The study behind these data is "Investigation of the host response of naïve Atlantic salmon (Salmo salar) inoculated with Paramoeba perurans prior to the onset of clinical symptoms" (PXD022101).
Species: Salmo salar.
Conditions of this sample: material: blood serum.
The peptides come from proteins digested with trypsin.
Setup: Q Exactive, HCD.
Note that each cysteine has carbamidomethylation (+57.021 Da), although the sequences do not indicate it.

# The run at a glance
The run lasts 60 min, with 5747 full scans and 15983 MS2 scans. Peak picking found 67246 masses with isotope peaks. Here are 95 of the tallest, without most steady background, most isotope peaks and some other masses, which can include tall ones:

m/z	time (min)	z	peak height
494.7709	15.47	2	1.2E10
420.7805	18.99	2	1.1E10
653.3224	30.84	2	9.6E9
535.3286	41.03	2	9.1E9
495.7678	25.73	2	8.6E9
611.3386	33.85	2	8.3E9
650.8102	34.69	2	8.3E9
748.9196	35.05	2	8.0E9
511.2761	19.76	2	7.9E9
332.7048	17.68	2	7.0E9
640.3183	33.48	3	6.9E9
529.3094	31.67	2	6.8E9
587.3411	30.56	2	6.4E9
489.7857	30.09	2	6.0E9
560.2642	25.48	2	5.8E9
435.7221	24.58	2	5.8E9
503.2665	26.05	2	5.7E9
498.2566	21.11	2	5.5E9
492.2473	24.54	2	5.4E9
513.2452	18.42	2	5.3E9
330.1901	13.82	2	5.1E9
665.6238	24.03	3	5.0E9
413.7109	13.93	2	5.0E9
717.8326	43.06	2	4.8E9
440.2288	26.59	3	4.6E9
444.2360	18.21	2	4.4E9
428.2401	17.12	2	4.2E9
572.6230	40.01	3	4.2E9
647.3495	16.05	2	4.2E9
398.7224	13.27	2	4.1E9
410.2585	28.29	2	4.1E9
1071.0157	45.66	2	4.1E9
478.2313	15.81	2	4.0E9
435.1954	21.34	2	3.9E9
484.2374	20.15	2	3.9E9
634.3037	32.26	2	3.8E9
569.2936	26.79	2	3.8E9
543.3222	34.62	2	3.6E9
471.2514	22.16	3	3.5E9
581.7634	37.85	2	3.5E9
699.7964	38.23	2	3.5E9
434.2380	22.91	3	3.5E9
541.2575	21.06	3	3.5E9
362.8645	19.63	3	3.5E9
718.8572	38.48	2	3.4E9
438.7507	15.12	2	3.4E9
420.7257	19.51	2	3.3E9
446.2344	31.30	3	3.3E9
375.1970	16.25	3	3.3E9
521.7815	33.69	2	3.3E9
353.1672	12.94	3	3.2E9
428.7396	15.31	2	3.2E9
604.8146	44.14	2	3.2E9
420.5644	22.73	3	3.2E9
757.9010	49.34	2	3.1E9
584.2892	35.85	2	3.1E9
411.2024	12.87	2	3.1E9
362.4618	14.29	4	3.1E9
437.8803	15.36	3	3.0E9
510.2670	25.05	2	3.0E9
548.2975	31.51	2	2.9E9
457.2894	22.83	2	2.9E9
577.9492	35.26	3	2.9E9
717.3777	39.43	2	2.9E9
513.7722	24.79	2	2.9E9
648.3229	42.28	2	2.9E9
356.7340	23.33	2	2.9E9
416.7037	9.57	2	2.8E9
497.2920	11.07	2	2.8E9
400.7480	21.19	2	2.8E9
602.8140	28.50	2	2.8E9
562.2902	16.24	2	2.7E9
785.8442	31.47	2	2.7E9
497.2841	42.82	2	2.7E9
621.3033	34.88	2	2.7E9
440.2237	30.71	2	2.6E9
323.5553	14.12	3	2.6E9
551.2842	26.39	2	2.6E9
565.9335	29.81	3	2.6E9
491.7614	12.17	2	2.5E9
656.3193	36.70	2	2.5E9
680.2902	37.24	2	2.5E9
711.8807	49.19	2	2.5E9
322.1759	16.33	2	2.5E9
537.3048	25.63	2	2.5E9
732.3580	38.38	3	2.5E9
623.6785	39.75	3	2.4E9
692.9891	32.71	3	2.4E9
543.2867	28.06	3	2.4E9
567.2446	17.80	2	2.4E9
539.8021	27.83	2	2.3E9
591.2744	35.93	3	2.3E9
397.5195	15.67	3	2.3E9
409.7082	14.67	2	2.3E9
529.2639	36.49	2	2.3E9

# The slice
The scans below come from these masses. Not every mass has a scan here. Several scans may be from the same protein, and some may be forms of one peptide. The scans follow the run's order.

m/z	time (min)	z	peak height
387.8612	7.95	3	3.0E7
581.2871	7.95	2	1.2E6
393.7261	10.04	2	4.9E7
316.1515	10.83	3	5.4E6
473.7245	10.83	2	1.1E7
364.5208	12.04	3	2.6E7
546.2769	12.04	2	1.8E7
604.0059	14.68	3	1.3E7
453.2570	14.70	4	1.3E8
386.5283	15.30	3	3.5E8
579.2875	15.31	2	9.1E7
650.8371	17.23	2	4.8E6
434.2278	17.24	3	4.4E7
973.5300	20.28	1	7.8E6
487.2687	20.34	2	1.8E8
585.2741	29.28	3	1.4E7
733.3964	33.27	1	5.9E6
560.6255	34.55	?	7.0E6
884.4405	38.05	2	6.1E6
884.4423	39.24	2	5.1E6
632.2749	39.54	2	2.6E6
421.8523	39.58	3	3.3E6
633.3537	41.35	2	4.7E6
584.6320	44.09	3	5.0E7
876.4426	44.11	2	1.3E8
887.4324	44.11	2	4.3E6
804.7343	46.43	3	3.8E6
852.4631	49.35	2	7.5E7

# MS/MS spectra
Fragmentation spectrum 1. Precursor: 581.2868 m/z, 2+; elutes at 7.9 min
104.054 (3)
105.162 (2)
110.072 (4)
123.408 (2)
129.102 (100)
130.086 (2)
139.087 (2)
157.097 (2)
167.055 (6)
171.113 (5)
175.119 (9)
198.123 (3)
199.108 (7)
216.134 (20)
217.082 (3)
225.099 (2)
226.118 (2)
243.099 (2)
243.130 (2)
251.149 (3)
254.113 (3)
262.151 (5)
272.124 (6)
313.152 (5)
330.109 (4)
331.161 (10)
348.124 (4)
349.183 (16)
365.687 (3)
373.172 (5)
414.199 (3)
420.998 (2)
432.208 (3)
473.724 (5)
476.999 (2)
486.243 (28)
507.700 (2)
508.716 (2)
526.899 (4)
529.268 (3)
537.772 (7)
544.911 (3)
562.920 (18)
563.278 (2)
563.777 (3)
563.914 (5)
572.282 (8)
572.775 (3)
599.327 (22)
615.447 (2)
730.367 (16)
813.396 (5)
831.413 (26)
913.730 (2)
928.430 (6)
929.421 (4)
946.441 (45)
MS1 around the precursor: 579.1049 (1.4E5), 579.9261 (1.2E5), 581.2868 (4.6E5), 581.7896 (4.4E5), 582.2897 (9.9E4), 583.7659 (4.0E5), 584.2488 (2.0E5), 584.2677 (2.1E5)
Peak labels: 175.119 = y1; 262.151 = y2; 349.183 = y3; 486.243 = y4; 599.327 = y5; 730.367 = y6; 365.687 = y6++; 831.413 = y7; 946.441 = y8; 473.724 = y8++; 537.772 = y9++; 216.134 = b2; 331.161 = b3; 432.208 = b4; 813.396 = b7; 928.430 = y8-H2O; 929.421 = y8-NH3; 198.123 = b2-H2O; 199.108 = b2-NH3; 313.152 = b3-H2O; 414.199 = b4-H2O; 572.282 = parent-H2O++; 572.775 = parent-NH3++; 217.082 = int DT; 225.099 = int HS; 251.149 = int LH; 330.109 = int DTM-H2O; 348.124 = int DTM; 104.054 = immonium M; 110.072 = immonium H
Peptide candidates:
#1 SKDTMLHSSR (confident, 99%)

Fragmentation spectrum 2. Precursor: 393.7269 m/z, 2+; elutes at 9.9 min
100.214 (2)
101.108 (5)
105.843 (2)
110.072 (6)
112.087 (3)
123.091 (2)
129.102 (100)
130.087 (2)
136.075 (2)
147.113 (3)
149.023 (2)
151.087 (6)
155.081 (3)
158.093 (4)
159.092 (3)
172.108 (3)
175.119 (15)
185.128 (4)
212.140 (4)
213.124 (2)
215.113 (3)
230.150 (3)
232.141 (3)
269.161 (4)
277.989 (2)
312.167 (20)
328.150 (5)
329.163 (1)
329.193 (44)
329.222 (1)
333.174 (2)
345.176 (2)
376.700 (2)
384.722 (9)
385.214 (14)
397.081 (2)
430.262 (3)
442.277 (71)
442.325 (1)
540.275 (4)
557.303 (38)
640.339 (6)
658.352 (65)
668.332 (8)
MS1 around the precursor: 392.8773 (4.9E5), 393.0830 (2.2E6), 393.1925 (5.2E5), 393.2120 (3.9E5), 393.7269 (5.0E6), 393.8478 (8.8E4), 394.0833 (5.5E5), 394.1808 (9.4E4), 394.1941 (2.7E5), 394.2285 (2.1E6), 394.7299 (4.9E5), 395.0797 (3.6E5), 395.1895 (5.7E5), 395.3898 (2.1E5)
Peak labels: 175.119 = y1; 232.141 = y2; 329.193 = y3; 442.277 = y4; 557.303 = y5; 658.352 = y6; 230.150 = b2; 345.176 = b3; 158.093 = y1-NH3; 215.113 = y2-NH3; 312.167 = y3-NH3; 540.275 = y5-NH3; 640.339 = y6-H2O; 212.140 = b2-H2O; 213.124 = b2-NH3; 328.150 = b3-NH3; 101.108 = a1; 384.722 = parent-H2O++; 385.214 = parent-NH3++; 155.081 = int PG; 112.087 = immonium R-NH3
Peptide candidates:
#1 KTDIPGR (confident, 99%)

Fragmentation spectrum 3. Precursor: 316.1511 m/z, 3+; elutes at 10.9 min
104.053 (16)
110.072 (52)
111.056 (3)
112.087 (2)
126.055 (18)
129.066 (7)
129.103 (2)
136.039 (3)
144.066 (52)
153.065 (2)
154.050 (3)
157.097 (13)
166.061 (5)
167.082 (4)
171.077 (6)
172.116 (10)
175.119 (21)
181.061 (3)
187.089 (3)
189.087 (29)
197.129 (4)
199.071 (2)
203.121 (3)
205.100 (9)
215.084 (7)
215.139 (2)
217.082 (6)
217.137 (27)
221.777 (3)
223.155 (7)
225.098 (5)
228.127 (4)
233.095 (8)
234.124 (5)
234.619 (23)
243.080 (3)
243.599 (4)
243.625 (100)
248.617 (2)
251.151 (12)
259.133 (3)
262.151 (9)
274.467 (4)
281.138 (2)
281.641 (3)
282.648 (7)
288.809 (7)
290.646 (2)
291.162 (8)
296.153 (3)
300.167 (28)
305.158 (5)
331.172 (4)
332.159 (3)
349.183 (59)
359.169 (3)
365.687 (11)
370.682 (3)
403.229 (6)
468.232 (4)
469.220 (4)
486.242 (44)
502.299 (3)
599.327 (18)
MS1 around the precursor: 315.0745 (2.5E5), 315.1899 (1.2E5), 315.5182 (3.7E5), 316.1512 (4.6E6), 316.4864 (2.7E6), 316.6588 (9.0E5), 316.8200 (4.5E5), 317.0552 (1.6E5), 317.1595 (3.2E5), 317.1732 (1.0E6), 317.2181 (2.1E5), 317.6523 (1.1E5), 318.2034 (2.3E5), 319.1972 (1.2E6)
Compared with scan 1, this peptide measures about 215.13 Da lighter. Shared peaks include scan 1's y1, y2, y3, y4, y5 and y6++. Moved by the same mass: scan 1's b4 to 217.082 (b2 here).
Peak labels: 175.119 = y1; 262.151 = y2; 349.183 = y3; 486.242 = y4; 243.625 = y4++; 599.327 = y5; 300.167 = y5++; 365.687 = y6++; 217.082 = b2; 331.172 = y3-H2O; 332.159 = y3-NH3; 468.232 = y4-H2O; 469.220 = y4-NH3; 234.619 = y4-H2O++; 291.162 = y5-H2O++; 199.071 = b2-H2O; 189.087 = a2; 205.100 = int TM-CO; 215.084 = int TM-H2O; 223.155 = int LH-CO; 225.098 = int HS; 233.095 = int TM; 251.151 = int LH; 104.053 = immonium M; 110.072 = immonium H; 112.087 = immonium R-NH3
Peptide candidates:
#1 DTMLHSSR (confident, 99%)

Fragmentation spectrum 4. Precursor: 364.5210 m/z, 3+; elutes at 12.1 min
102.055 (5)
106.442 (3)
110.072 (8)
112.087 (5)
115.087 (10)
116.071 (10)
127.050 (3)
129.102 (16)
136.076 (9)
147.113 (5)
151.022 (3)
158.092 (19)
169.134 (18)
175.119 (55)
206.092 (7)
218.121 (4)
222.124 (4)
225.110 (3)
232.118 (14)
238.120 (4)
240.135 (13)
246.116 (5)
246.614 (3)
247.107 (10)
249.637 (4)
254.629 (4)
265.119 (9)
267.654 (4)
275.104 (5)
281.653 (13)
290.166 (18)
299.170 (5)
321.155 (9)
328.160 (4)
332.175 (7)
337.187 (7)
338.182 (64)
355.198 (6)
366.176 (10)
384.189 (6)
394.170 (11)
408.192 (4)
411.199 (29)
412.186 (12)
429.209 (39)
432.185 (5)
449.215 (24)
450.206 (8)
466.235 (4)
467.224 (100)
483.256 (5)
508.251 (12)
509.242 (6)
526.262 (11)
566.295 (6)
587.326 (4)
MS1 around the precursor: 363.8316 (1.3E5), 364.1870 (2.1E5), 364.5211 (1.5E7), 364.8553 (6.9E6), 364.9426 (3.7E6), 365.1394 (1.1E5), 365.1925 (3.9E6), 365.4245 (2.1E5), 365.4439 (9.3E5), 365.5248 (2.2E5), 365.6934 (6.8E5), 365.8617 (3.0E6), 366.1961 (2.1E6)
Peak labels: 175.119 = y1; 338.182 = y2; 467.224 = y3; 566.295 = y4; 332.175 = y5++; 429.209 = b4; 526.262 = b5; 158.092 = y1-NH3; 321.155 = y2-NH3; 449.215 = y3-H2O; 225.110 = y3-H2O++; 240.135 = b2-H2O; 411.199 = b4-H2O; 412.186 = b4-NH3; 508.251 = b5-H2O; 254.629 = b5-H2O++; 102.055 = a1; 112.087 = immonium R-NH3; 136.076 = immonium Y
Peptide candidates:
#1 EKGNPVEYR (confident, 99%)

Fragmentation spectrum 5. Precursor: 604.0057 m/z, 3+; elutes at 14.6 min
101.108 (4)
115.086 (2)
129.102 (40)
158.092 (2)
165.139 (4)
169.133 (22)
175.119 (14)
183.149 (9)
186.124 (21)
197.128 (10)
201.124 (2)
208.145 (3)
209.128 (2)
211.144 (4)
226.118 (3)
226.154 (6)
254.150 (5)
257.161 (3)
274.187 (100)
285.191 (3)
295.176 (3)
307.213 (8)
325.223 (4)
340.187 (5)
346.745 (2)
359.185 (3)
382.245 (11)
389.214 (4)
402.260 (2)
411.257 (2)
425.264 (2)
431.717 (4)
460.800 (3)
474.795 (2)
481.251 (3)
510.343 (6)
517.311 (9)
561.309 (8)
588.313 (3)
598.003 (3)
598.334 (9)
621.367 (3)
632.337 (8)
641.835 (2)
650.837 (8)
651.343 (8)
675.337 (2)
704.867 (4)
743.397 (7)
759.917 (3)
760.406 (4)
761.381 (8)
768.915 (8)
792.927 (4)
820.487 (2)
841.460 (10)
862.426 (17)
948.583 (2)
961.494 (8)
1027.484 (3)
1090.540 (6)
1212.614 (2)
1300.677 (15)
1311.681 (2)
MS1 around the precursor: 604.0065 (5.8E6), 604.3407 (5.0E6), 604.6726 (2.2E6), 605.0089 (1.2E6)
Peak labels: 175.119 = y1; 274.187 = y2; 389.214 = y3; 517.311 = y4; 632.337 = y5; 761.381 = y6; 862.426 = y7; 431.717 = y7++; 961.494 = y8; 481.251 = y8++; 1090.540 = y9; 1300.677 = y11; 650.837 = y11++; 743.397 = y13++; 792.927 = y14++; 841.460 = y15++; 561.309 = y15+++; 226.154 = b2; 325.223 = b3; 382.245 = b4; 510.343 = b5; 425.264 = b8++; 948.583 = b9; 474.795 = b9++; 768.915 = b14++; 158.092 = y1-NH3; 257.161 = y2-NH3; 641.835 = y11-H2O++; 208.145 = b2-H2O; 209.128 = b2-NH3; 307.213 = b3-H2O; 759.917 = b14-H2O++; 760.406 = b14-NH3++; 101.108 = a1; 598.003 = parent-H2O+++; 598.334 = parent-NH3+++; 169.133 = int PV-CO; 183.149 = int PI-CO; 186.124 = int GK; 197.128 = int PV; 201.124 = int VT; 211.144 = int PI; 254.150 = int PVG; 285.191 = int VGK; 340.187 = int PIE; 651.343 = y11++ isotope
Peptide candidates:
#1 KPVGKPIEVTEDKDVR (confident, 99%)

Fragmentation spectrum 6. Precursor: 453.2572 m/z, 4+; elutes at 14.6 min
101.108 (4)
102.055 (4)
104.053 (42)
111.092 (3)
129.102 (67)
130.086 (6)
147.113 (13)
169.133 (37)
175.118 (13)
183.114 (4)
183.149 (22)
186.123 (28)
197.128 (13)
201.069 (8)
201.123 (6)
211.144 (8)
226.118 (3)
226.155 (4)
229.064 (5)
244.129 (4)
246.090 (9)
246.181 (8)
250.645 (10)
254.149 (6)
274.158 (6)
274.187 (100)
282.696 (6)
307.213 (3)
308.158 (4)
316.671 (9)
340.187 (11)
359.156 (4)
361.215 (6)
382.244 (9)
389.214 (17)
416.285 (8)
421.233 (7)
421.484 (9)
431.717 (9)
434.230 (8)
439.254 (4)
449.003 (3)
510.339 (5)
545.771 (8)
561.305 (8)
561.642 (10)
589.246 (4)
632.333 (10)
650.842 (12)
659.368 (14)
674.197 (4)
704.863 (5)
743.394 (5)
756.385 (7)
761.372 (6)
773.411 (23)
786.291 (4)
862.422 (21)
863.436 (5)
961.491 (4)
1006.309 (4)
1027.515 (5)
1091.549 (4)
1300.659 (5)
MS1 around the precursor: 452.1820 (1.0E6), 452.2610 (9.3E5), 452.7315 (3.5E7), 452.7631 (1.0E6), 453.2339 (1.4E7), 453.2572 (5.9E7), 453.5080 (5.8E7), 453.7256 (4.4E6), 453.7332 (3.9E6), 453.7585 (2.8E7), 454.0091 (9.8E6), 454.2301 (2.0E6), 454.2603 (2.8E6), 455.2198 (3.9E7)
Same neutral mass as scan 5, at another charge and at about the same time. The peaks in common include that scan's y6, y7, y7++, y8, y11, y11++, y13++ and y15+++.
Peak labels: 175.118 = y1; 274.187 = y2; 389.214 = y3; 632.333 = y5; 316.671 = y5++; 761.372 = y6; 862.422 = y7; 431.717 = y7++; 961.491 = y8; 545.771 = y9++; 1300.659 = y11; 650.842 = y11++; 434.230 = y11+++; 743.394 = y13++; 561.305 = y15+++; 421.233 = y15++++; 226.155 = b2; 382.244 = b4; 510.339 = b5; 250.645 = y4-NH3++; 308.158 = y5-NH3++; 307.213 = b3-H2O; 183.114 = b4-NH3++; 101.108 = a1; 449.003 = parent-NH3++++; 254.149 = int PVG; 340.187 = int PIE; 359.156 = int DKD; 439.254 = int PIEV; 102.055 = immonium E; 421.484 = y15++++ isotope; 561.642 = y15+++ isotope
Peptide candidates:
#1 KPVGKPIEVTEDKDVR (confident, 99%)

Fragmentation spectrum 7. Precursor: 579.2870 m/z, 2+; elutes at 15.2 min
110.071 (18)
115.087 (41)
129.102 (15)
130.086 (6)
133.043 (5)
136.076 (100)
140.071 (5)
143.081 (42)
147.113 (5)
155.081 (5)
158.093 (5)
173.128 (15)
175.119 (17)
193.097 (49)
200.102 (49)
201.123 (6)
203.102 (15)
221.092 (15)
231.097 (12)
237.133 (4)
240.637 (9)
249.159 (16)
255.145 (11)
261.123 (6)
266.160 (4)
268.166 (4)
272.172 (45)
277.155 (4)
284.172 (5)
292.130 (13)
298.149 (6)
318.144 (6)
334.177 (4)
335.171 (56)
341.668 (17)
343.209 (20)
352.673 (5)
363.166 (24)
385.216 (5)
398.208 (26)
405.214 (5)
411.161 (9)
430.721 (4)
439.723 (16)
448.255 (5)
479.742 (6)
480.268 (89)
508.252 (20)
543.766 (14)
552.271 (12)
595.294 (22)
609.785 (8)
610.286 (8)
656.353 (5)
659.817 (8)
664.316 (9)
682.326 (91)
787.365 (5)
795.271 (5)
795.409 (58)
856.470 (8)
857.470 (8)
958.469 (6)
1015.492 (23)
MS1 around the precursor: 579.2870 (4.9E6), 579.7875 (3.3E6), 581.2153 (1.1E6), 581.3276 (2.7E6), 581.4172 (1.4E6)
Peak labels: 175.119 = y1; 272.172 = y2; 343.209 = y3; 480.268 = y4; 595.294 = y5; 298.149 = y5++; 682.326 = y6; 341.668 = y6++; 795.409 = y7; 398.208 = y7++; 958.469 = y8; 479.742 = y8++; 1015.492 = y9; 508.252 = y9++; 543.766 = y10++; 143.081 = b2; 200.102 = b3; 363.166 = b4; 158.093 = y1-NH3; 255.145 = y2-NH3; 664.316 = y6-H2O; 115.087 = a2; 335.171 = a4; 173.128 = int IS-CO; 193.097 = int GY-CO; 201.123 = int IS; 221.092 = int GY; 249.159 = int YI-CO; 277.155 = int YI; 292.130 = int AGY; 334.177 = int GYI; 405.214 = int AGYI; 411.161 = int SDHA; 110.071 = immonium H; 136.076 = immonium Y
Peptide candidates:
#1 AAGYISDHAPR (confident, 99%)

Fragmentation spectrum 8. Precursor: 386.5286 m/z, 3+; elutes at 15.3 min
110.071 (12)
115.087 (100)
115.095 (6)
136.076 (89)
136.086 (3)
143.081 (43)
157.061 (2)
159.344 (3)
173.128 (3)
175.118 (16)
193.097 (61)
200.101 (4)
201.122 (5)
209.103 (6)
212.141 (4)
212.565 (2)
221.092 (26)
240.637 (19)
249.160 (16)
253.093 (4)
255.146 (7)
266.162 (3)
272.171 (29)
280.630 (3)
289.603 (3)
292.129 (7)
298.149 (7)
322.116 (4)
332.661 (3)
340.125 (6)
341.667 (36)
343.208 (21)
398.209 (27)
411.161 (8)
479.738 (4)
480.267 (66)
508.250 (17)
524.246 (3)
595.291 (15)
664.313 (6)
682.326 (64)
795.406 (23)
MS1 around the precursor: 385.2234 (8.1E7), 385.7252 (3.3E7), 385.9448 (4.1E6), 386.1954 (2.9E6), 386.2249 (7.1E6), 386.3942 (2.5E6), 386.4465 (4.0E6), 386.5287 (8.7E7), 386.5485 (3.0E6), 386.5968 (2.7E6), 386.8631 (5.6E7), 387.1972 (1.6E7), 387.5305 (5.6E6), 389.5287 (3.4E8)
The same neutral mass as scan 7, at another charge and at about the same time. Shared peaks include scan 7's y5, y5++, y6, y6++, y7, y7++, y8++ and y9++.
Peak labels: 175.118 = y1; 272.171 = y2; 343.208 = y3; 480.267 = y4; 240.637 = y4++; 595.291 = y5; 298.149 = y5++; 682.326 = y6; 341.667 = y6++; 795.406 = y7; 398.209 = y7++; 479.738 = y8++; 508.250 = y9++; 143.081 = b2; 200.101 = b3; 255.146 = y2-NH3; 664.313 = y6-H2O; 332.661 = y6-H2O++; 115.087 = a2; 173.128 = int IS-CO; 193.097 = int GY-CO; 201.122 = int IS; 209.103 = int HA; 221.092 = int GY; 253.093 = int DH; 292.129 = int AGY; 322.116 = int SDH-H2O; 340.125 = int SDH; 411.161 = int SDHA; 110.071 = immonium H; 136.076 = immonium Y
Peptide candidates:
#1 AAGYISDHAPR (confident, 99%)

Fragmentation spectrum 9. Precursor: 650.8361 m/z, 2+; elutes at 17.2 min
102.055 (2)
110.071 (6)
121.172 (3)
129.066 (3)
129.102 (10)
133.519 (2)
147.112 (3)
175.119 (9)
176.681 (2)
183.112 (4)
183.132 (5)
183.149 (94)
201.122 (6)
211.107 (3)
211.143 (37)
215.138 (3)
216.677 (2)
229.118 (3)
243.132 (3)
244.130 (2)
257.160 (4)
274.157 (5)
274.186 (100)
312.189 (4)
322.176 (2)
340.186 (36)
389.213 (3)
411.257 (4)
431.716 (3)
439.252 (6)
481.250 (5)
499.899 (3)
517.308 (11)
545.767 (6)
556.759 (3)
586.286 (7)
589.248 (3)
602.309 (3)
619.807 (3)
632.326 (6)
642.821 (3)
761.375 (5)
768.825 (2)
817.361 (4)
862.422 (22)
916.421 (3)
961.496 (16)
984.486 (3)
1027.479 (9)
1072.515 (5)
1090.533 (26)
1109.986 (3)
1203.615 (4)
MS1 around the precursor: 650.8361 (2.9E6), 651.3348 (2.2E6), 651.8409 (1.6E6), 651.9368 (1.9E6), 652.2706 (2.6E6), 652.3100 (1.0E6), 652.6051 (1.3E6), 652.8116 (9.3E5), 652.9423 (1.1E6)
Relative to scan 5, this peptide measures about 509.34 Da lighter. Recurring here: scan 5's y4, y5, y6, y7, y7++, y8, y8++ and y9. Shifted by that mass: scan 5's b9 to 439.252 (b4 here).
Peak labels: 175.119 = y1; 274.186 = y2; 389.213 = y3; 517.308 = y4; 632.326 = y5; 761.375 = y6; 862.422 = y7; 431.716 = y7++; 961.496 = y8; 481.250 = y8++; 1090.533 = y9; 545.767 = y9++; 1203.615 = y10; 602.309 = y10++; 211.143 = b2; 340.186 = b3; 439.252 = b4; 1027.479 = b9; 257.160 = y2-NH3; 1072.515 = y9-H2O; 322.176 = b3-H2O; 183.149 = a2; 312.189 = a3; 411.257 = a4; 183.112 = int VT-H2O; 201.122 = int VT; 211.107 = int EV-H2O; 215.138 = int IE-CO; 229.118 = int EV; 243.132 = int IE; 244.130 = int DK; 102.055 = immonium E
Peptide candidates:
#1 PIEVTEDKDVR (confident, 99%)

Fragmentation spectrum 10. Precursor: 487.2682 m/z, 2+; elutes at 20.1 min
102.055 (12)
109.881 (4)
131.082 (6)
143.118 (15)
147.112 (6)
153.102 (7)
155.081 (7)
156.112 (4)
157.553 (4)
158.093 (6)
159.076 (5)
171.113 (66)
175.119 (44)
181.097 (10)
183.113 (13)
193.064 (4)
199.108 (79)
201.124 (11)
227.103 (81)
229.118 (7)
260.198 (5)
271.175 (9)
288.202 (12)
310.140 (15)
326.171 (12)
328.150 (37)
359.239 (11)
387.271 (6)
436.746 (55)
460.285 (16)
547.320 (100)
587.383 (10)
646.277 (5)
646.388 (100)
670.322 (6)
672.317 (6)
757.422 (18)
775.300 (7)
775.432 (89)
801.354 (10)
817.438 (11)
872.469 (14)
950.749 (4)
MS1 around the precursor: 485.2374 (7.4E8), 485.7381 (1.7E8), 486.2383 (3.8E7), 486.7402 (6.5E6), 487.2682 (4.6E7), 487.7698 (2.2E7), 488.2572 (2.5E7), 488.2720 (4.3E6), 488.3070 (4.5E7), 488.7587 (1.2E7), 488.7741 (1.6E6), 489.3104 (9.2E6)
Peak labels: 175.119 = y1; 288.202 = y2; 359.239 = y3; 460.285 = y4; 547.320 = y5; 646.388 = y6; 775.432 = y7; 436.746 = y8++; 199.108 = b2; 328.150 = b3; 158.093 = y1-NH3; 271.175 = y2-NH3; 757.422 = y7-H2O; 181.097 = b2-H2O; 310.140 = b3-H2O; 171.113 = a2; 201.124 = int EV-CO; 227.103 = int PE; 229.118 = int EV; 326.171 = int PEV; 102.055 = immonium E
Peptide candidates:
#1 TPEVSTALR (confident, 99%)

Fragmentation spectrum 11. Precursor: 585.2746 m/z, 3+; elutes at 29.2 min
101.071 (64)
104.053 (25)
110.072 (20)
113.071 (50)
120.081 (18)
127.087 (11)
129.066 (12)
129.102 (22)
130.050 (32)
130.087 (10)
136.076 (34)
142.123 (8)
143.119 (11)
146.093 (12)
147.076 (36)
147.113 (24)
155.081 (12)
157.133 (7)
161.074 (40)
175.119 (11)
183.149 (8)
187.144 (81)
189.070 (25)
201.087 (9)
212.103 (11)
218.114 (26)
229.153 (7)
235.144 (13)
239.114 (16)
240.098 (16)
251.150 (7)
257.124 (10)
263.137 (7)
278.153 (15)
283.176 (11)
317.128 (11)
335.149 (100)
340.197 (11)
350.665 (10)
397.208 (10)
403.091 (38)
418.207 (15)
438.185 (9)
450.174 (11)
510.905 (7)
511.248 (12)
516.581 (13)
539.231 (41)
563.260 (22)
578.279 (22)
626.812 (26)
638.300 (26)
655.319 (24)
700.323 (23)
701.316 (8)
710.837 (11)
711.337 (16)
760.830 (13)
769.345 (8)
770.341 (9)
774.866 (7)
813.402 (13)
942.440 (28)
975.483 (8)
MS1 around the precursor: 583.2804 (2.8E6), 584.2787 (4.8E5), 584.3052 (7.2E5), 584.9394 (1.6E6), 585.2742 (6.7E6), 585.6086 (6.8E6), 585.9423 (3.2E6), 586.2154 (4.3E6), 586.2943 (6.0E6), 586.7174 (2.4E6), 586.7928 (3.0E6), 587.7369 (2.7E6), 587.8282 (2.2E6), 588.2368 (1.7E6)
Peak labels: 175.119 = y1; 335.149 = y2; 450.174 = y3; 563.260 = y4; 700.323 = y5; 350.665 = y5++; 813.402 = y6; 942.440 = y7; 578.279 = y10++; 626.812 = y11++; 655.319 = y12++; 189.070 = b2; 317.128 = b3; 710.837 = y13-NH3++; 774.866 = y14-NH3++; 161.074 = a2; 212.103 = int GPG; 101.071 = immonium Q; 104.053 = immonium M; 110.072 = immonium H; 711.337 = y13-NH3++ isotope
Peptide candidates:
#1 GMQQGPGGVELHLDCR (confident, 99%)

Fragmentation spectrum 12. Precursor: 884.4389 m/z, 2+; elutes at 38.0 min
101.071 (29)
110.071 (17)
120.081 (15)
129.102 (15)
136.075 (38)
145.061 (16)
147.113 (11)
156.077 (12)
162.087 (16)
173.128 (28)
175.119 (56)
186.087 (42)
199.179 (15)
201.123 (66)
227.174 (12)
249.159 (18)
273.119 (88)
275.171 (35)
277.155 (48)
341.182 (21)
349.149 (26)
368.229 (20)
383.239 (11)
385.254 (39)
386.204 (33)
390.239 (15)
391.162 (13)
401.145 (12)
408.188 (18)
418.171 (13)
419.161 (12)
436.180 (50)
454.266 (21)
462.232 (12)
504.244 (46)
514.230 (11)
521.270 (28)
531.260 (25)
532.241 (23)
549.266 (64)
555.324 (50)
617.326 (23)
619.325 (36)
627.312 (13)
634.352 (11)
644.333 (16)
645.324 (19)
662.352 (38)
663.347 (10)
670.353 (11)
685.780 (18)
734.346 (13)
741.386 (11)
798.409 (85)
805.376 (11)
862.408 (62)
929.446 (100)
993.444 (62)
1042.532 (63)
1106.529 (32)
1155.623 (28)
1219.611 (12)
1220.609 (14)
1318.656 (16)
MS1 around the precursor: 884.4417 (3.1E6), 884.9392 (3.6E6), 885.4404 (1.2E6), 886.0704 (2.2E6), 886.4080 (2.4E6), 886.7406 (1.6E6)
Peak labels: 175.119 = y1; 385.254 = y3; 619.325 = y5; 734.346 = y6; 805.376 = y7; 862.408 = y8; 993.444 = y9; 1106.529 = y10; 1219.611 = y11; 201.123 = b2; 386.204 = b4; 549.266 = b5; 662.352 = b6; 368.229 = y3-NH3; 555.324 = y5-CH4SO; 670.353 = y6-CH4SO; 741.386 = y7-CH4SO; 798.409 = y8-CH4SO; 929.446 = y9-CH4SO; 1042.532 = y10-CH4SO; 1155.623 = y11-CH4SO; 531.260 = b5-H2O; 532.241 = b5-NH3; 644.333 = b6-H2O; 645.324 = b6-NH3; 173.128 = a2; 521.270 = a5; 634.352 = a6; 273.119 = int SGQ; 349.149 = int GQY; 390.239 = int YLI; 436.180 = int SGQY; 462.232 = int GQYL; 101.071 = immonium Q; 136.075 = immonium Y; 1220.609 = y11 isotope
Peptide candidates:
#1 ISGQYLIMGADSM[+15.9949]PIR (confident, 99%)

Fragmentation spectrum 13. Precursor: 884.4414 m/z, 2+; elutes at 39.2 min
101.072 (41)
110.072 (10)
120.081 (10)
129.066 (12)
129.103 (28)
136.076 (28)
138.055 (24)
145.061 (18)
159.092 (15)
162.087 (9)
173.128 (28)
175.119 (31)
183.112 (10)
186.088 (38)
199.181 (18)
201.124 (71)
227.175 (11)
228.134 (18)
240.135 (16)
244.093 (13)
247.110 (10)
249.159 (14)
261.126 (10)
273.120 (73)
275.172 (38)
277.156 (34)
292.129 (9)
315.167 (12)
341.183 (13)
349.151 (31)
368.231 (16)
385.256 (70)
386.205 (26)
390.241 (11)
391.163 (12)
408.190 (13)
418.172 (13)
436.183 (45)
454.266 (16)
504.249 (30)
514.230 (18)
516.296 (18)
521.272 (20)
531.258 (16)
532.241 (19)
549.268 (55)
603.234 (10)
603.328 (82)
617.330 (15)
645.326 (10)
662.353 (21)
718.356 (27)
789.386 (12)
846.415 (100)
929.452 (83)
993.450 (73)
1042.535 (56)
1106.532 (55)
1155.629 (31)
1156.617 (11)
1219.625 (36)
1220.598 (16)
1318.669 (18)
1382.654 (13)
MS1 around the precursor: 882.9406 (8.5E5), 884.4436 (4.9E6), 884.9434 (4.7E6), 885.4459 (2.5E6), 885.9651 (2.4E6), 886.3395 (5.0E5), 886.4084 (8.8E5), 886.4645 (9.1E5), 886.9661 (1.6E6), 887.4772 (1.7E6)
The same precursor as scan 12. A modification may sit on another residue here, which would move the fragments between the two sites. Shared peaks include that scan's b4, b5, b6, y1, y3, y9, y10 and y11.
Peak labels: 175.119 = y1; 385.256 = y3; 516.296 = y4; 603.328 = y5; 718.356 = y6; 789.386 = y7; 846.415 = y8; 993.450 = y9; 1106.532 = y10; 1219.625 = y11; 201.124 = b2; 386.205 = b4; 549.268 = b5; 662.353 = b6; 368.231 = y3-NH3; 929.452 = y9-CH4SO; 1042.535 = y10-CH4SO; 183.112 = b2-H2O; 240.135 = b3-H2O; 531.258 = b5-H2O; 532.241 = b5-NH3; 645.326 = b6-NH3; 173.128 = a2; 521.272 = a5; 129.066 = int GA; 145.061 = int SG; 186.088 = int GQ; 199.181 = int LI-CO; 227.175 = int LI; 244.093 = int GAD; 249.159 = int YL-CO; 261.126 = int IM[+15.9949]; 273.120 = int SGQ; 277.156 = int YL; 292.129 = int QY; 349.151 = int GQY; 390.241 = int YLI; 436.183 = int SGQY; 101.072 = immonium Q; 136.076 = immonium Y
Peptide candidates:
#1 ISGQYLIM[+15.9949]GADSMPIR (confident, 99%)

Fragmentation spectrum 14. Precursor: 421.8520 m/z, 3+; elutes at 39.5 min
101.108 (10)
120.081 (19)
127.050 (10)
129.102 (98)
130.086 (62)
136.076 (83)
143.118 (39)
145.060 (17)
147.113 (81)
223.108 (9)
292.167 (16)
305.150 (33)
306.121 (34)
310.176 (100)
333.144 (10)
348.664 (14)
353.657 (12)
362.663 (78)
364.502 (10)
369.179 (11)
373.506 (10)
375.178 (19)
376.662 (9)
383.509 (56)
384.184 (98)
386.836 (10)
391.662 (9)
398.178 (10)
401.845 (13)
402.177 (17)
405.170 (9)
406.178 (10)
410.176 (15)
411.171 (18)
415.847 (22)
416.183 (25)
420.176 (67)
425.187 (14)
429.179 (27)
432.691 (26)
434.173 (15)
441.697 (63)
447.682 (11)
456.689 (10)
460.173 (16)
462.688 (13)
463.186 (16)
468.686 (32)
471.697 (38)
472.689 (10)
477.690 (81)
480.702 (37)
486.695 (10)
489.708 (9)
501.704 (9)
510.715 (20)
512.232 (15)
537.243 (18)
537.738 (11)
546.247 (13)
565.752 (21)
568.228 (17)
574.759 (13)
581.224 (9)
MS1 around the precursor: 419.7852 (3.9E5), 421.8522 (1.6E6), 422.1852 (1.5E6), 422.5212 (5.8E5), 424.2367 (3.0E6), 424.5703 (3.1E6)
Peak labels: 147.113 = y1; 310.176 = y2; 512.232 = y4; 489.708 = y8++; 546.247 = y9++; 364.502 = y9+++; 574.759 = y10++; 383.509 = y10+++; 129.102 = y1-H2O; 130.086 = y1-NH3; 292.167 = y2-H2O; 480.702 = y8-H2O++; 537.243 = y9-H2O++; 537.738 = y9-NH3++; 565.752 = y10-H2O++; 145.060 = a2; 415.847 = parent-H2O+++; 101.108 = immonium K; 136.076 = immonium Y; 416.183 = parent-H2O+++ isotope
Peptide candidates:
#1 DGLESVISDYK plus a calcium ion in place of two protons (+37.947 Da), site not determined (probable, 90%)

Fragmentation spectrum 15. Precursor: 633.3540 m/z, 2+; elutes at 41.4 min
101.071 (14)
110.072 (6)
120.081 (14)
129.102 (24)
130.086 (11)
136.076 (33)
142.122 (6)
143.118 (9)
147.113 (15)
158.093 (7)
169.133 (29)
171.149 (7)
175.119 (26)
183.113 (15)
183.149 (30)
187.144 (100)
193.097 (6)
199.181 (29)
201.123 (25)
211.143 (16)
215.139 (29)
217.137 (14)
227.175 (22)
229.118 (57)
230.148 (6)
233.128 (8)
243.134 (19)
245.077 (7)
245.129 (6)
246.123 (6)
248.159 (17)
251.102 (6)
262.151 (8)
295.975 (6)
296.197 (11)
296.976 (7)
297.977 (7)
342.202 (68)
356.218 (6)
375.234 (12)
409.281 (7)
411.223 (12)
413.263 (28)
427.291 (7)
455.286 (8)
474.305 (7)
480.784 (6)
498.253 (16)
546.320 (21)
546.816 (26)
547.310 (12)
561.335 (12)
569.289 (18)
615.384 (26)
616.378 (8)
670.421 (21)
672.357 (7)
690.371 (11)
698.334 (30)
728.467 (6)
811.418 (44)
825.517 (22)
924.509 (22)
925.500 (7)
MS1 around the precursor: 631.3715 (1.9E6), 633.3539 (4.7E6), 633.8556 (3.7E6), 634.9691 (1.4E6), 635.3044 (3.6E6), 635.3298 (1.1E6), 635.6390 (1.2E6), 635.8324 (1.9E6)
Peak labels: 147.113 = y1; 248.159 = y2; 411.223 = y3; 498.253 = y4; 569.289 = y5; 698.334 = y6; 811.418 = y7; 924.509 = y8; 229.118 = b2; 342.202 = b3; 455.286 = b4; 129.102 = y1-H2O; 130.086 = y1-NH3; 230.148 = y2-H2O; 201.123 = a2; 427.291 = a4; 356.218 = int LIE; 136.076 = immonium Y
Peptide candidates:
#1 LDLLIEASYTK (confident, 99%)

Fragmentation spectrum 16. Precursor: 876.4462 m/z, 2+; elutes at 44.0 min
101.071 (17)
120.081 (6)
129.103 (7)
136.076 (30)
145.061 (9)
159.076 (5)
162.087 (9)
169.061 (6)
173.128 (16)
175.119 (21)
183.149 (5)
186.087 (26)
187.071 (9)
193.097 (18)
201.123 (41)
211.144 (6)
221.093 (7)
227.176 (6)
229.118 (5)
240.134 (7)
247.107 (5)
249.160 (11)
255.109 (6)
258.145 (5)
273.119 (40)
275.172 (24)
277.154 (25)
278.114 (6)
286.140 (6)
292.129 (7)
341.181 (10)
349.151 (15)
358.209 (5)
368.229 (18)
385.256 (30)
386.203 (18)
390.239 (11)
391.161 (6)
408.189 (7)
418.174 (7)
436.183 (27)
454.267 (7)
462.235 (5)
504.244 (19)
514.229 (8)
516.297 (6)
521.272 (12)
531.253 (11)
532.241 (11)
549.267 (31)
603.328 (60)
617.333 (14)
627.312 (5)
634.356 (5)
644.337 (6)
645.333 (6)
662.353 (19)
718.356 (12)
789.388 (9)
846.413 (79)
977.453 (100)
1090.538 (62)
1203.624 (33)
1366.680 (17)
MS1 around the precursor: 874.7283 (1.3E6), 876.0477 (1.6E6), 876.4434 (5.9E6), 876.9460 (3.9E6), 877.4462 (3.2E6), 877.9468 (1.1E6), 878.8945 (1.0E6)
Against scan 12, the neutral mass is about 15.99 Da lighter. Shared peaks include that scan's b2, b4, b5, b6, y1 and y3. Moved by the same mass: scan 12's y5 to 603.328, y6 to 718.356, y7 to 789.388, y8 to 846.413, y9 to 977.453.
Peak labels: 175.119 = y1; 385.256 = y3; 516.297 = y4; 603.328 = y5; 718.356 = y6; 789.388 = y7; 846.413 = y8; 977.453 = y9; 1090.538 = y10; 1203.624 = y11; 1366.680 = y12; 201.123 = b2; 258.145 = b3; 386.203 = b4; 549.267 = b5; 662.353 = b6; 368.229 = y3-NH3; 240.134 = b3-H2O; 531.253 = b5-H2O; 532.241 = b5-NH3; 644.337 = b6-H2O; 173.128 = a2; 358.209 = a4; 521.272 = a5; 634.356 = a6; 145.061 = int SG; 159.076 = int AD-CO; 183.149 = int PI-CO; 186.087 = int GQ; 187.071 = int AD; 211.144 = int PI; 227.176 = int LI; 249.160 = int YL-CO; 255.109 = int SGQ-H2O; 273.119 = int SGQ; 277.154 = int YL; 292.129 = int QY; 349.151 = int GQY; 390.239 = int YLI; 436.183 = int SGQY; 462.235 = int GQYL; 101.071 = immonium Q; 136.076 = immonium Y
Peptide candidates:
#1 ISGQYLIMGADSMPIR (confident, 99%)

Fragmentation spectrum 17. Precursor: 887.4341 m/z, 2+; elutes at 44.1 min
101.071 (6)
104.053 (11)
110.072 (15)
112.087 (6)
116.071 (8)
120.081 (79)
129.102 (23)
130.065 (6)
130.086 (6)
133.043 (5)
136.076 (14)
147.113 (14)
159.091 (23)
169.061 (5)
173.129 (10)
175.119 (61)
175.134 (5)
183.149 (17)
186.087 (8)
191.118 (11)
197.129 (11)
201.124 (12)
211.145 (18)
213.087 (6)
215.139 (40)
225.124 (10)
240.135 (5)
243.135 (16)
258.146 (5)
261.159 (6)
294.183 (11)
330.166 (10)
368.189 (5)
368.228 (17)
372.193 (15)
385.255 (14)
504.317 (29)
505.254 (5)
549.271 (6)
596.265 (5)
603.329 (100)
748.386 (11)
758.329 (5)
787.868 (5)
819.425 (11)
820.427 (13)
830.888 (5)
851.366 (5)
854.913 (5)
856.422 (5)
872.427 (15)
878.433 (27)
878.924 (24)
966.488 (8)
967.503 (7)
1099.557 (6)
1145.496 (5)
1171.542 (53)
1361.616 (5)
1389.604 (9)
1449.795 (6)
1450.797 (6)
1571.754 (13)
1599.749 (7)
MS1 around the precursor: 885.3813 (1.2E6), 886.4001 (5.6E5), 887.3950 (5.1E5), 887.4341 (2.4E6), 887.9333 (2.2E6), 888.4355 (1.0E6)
Peak labels: 175.119 = y1; 385.255 = y3; 603.329 = y5; 830.888 = y15++; 201.124 = b2; 258.146 = b3; 549.271 = b5; 1171.542 = b11; 1389.604 = b13; 1599.749 = b15; 368.228 = y3-NH3; 851.366 = y8-NH3; 240.135 = b3-H2O; 368.189 = b4-H2O; 173.129 = a2; 1361.616 = a13; 1571.754 = a15; 878.433 = parent-H2O++; 878.924 = parent-NH3++; 183.149 = int PI-CO; 186.087 = int GQ; 211.145 = int PI; 101.071 = immonium Q; 104.053 = immonium M; 112.087 = immonium R-NH3; 136.076 = immonium Y
Peptide candidates:
#1 ISGQYLIMGADSMPIR, carrying a sodium ion in place of a proton (+21.982 Da) at an undetermined site (unlikely, 35%)

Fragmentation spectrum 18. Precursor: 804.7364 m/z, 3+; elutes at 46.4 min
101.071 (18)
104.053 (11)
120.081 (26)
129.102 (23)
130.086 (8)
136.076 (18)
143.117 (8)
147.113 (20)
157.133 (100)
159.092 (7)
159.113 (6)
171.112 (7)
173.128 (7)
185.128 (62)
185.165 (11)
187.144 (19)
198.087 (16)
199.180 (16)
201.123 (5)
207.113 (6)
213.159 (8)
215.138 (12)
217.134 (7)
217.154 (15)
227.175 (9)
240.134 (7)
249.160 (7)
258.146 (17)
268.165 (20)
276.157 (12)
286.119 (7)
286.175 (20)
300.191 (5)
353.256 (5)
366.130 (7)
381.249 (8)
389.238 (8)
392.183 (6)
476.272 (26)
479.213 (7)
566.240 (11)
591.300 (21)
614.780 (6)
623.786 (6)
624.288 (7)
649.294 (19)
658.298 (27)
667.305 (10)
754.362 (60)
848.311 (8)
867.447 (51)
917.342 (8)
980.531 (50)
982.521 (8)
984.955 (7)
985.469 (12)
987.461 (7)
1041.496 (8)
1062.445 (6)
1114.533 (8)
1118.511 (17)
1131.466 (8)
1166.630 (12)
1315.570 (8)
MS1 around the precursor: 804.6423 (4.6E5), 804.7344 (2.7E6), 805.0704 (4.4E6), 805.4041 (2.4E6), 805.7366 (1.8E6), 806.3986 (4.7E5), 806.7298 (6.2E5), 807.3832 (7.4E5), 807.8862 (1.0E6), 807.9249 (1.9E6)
Peak labels: 147.113 = y1; 276.157 = y2; 389.238 = y3; 476.272 = y4; 591.300 = y5; 754.362 = y6; 867.447 = y7; 980.531 = y8; 1166.630 = y10; 1114.533 = y19++; 185.128 = b2; 286.175 = b3; 987.461 = b9; 1118.511 = b10; 623.786 = b11++; 667.305 = b12++; 129.102 = y1-H2O; 130.086 = y1-NH3; 258.146 = y2-H2O; 268.165 = b3-H2O; 381.249 = b4-H2O; 614.780 = b11-H2O++; 658.298 = b12-H2O++; 157.133 = a2; 173.128 = int SL-CO; 185.165 = int VI-CO; 187.144 = int LT-CO; 199.180 = int IL-CO; 201.123 = int SL; 213.159 = int VI; 215.138 = int LT; 227.175 = int IL; 300.191 = int SVI; 366.130 = int YDS; 392.183 = int LYD; 479.213 = int LYDS; 101.071 = immonium Q; 104.053 = immonium M; 136.076 = immonium Y; 624.288 = b11++ isotope
Peptide candidates:
#1 ALTLDDRDSMQSVILYDSLEK (confident, 99%)

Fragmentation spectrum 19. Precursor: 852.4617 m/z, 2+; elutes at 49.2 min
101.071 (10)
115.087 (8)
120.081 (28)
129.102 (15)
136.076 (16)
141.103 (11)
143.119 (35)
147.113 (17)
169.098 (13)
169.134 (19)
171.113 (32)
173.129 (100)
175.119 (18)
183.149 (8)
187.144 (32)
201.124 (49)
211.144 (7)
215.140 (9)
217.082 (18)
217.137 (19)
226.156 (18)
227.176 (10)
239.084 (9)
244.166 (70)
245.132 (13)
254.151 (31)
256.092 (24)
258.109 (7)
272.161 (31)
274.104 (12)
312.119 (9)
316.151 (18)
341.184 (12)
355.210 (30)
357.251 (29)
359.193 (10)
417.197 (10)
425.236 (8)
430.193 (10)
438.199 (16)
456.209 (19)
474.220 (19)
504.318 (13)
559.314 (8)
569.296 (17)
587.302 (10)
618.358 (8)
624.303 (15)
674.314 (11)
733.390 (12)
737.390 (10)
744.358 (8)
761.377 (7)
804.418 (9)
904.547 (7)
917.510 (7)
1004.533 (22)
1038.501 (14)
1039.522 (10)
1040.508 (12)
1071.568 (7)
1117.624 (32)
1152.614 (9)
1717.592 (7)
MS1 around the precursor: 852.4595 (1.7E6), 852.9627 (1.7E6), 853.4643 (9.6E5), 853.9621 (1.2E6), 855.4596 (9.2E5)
Peak labels: 147.113 = y1; 244.166 = y2; 357.251 = y3; 504.318 = y4; 917.510 = y8; 1004.533 = y9; 1117.624 = y10; 559.314 = y10++; 201.124 = b2; 316.151 = b3; 417.197 = b4; 474.220 = b5; 587.302 = b6; 129.102 = y1-H2O; 226.156 = y2-H2O; 456.209 = b5-H2O; 569.296 = b6-H2O; 173.129 = a2; 143.119 = int GI-CO; 171.113 = int GI; 183.149 = int LP-CO; 211.144 = int LP; 217.082 = int DT; 227.176 = int II; 254.151 = int TGI-H2O; 256.092 = int DTG-H2O; 272.161 = int TGI; 274.104 = int DTG; 430.193 = int ISDN; 120.081 = immonium F
Peptide candidates:
#1 SLDTGIISDNIAFLPK (confident, 99%)

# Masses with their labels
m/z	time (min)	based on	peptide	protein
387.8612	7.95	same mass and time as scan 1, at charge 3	SKDTMLHSSR	Complement C5 isoform X1 (A0A1S3PRG9)
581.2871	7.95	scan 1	SKDTMLHSSR	Complement C5 isoform X1 (A0A1S3PRG9)
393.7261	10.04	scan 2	KTDIPGR	Lipocalin (A0A1S3QB59)
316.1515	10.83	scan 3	DTMLHSSR	Complement C5 isoform X1 (A0A1S3PRG9)
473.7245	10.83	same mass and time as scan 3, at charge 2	DTMLHSSR	Complement C5 isoform X1 (A0A1S3PRG9)
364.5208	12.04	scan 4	EKGNPVEYR	Complement C5 isoform X1 (A0A1S3PRG9)
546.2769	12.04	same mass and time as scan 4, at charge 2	EKGNPVEYR	Complement C5 isoform X1 (A0A1S3PRG9)
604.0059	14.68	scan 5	KPVGKPIEVTEDKDVR	Complement C5 isoform X1 (A0A1S3PRG9)
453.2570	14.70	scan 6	KPVGKPIEVTEDKDVR	Complement C5 isoform X1 (A0A1S3PRG9)
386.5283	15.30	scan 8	AAGYISDHAPR	Complement C5 isoform X1 (A0A1S3PRG9)
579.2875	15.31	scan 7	AAGYISDHAPR	Complement C5 isoform X1 (A0A1S3PRG9)
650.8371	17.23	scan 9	PIEVTEDKDVR	Complement C5 isoform X1 (A0A1S3PRG9)
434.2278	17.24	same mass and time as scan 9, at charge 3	PIEVTEDKDVR	Complement C5 isoform X1 (A0A1S3PRG9)
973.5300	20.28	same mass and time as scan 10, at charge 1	TPEVSTALR	a variant or close relative of Lipocalin (A0A1S3QB59)
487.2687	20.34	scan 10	TPEVSTALR	a variant or close relative of Lipocalin (A0A1S3QB59)
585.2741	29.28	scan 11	GMQQGPGGVELHLDCR	Thrombospondin-4-B (A0ABM3CPI8)
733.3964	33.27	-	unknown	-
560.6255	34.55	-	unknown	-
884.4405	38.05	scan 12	ISGQYLIMGADSM[+15.9949]PIR	Complement C5 isoform X1 (A0A1S3PRG9)
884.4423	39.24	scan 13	ISGQYLIM[+15.9949]GADSMPIR	Complement C5 isoform X1 (A0A1S3PRG9)
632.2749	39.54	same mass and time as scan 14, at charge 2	DGLESVISDYK with a calcium ion in place of two protons (+37.947 Da); the site is not settled	Complement C5 isoform X1 (A0A1S3PRG9)
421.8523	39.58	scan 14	DGLESVISDYK with a calcium ion in place of two protons (+37.947 Da) (unlocalised)	Complement C5 isoform X1 (A0A1S3PRG9)
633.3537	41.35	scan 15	LDLLIEASYTK	Complement C5 isoform X1 (A0A1S3PRG9)
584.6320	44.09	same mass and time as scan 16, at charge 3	ISGQYLIMGADSMPIR	Complement C5 isoform X1 (A0A1S3PRG9)
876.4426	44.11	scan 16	ISGQYLIMGADSMPIR	Complement C5 isoform X1 (A0A1S3PRG9)
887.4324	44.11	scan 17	ISGQYLIMGADSMPIR with a sodium ion in place of a proton (+21.982 Da) (unlocalised) (only a guess)	Complement C5 isoform X1 (A0A1S3PRG9), if the peptide is right
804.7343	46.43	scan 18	ALTLDDRDSMQSVILYDSLEK	Complement C5 isoform X1 (A0A1S3PRG9)
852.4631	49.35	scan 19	SLDTGIISDNIAFLPK	a variant or close relative of Lipocalin (A0A1S3QB59)

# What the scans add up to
- Scans 1, 3, 4, 5, 6, 7, 8, 9, 12, 13, 14, 15, 16 and 18: 10 peptides of Complement C5 isoform X1 (c5, A0A1S3PRG9). These scans cover residues 1186-1196, 1209-1229, 1233-1241, 1324-1334, 1348-1363, 1406-1415, 1458-1468 and 1628-1643 of its 1692 residues. Scan 17 may belong here too.
- Scans 2, 10 and 19: 3 peptides of Lipocalin (LOC106590529, A0A1S3QB59) or of its close relatives.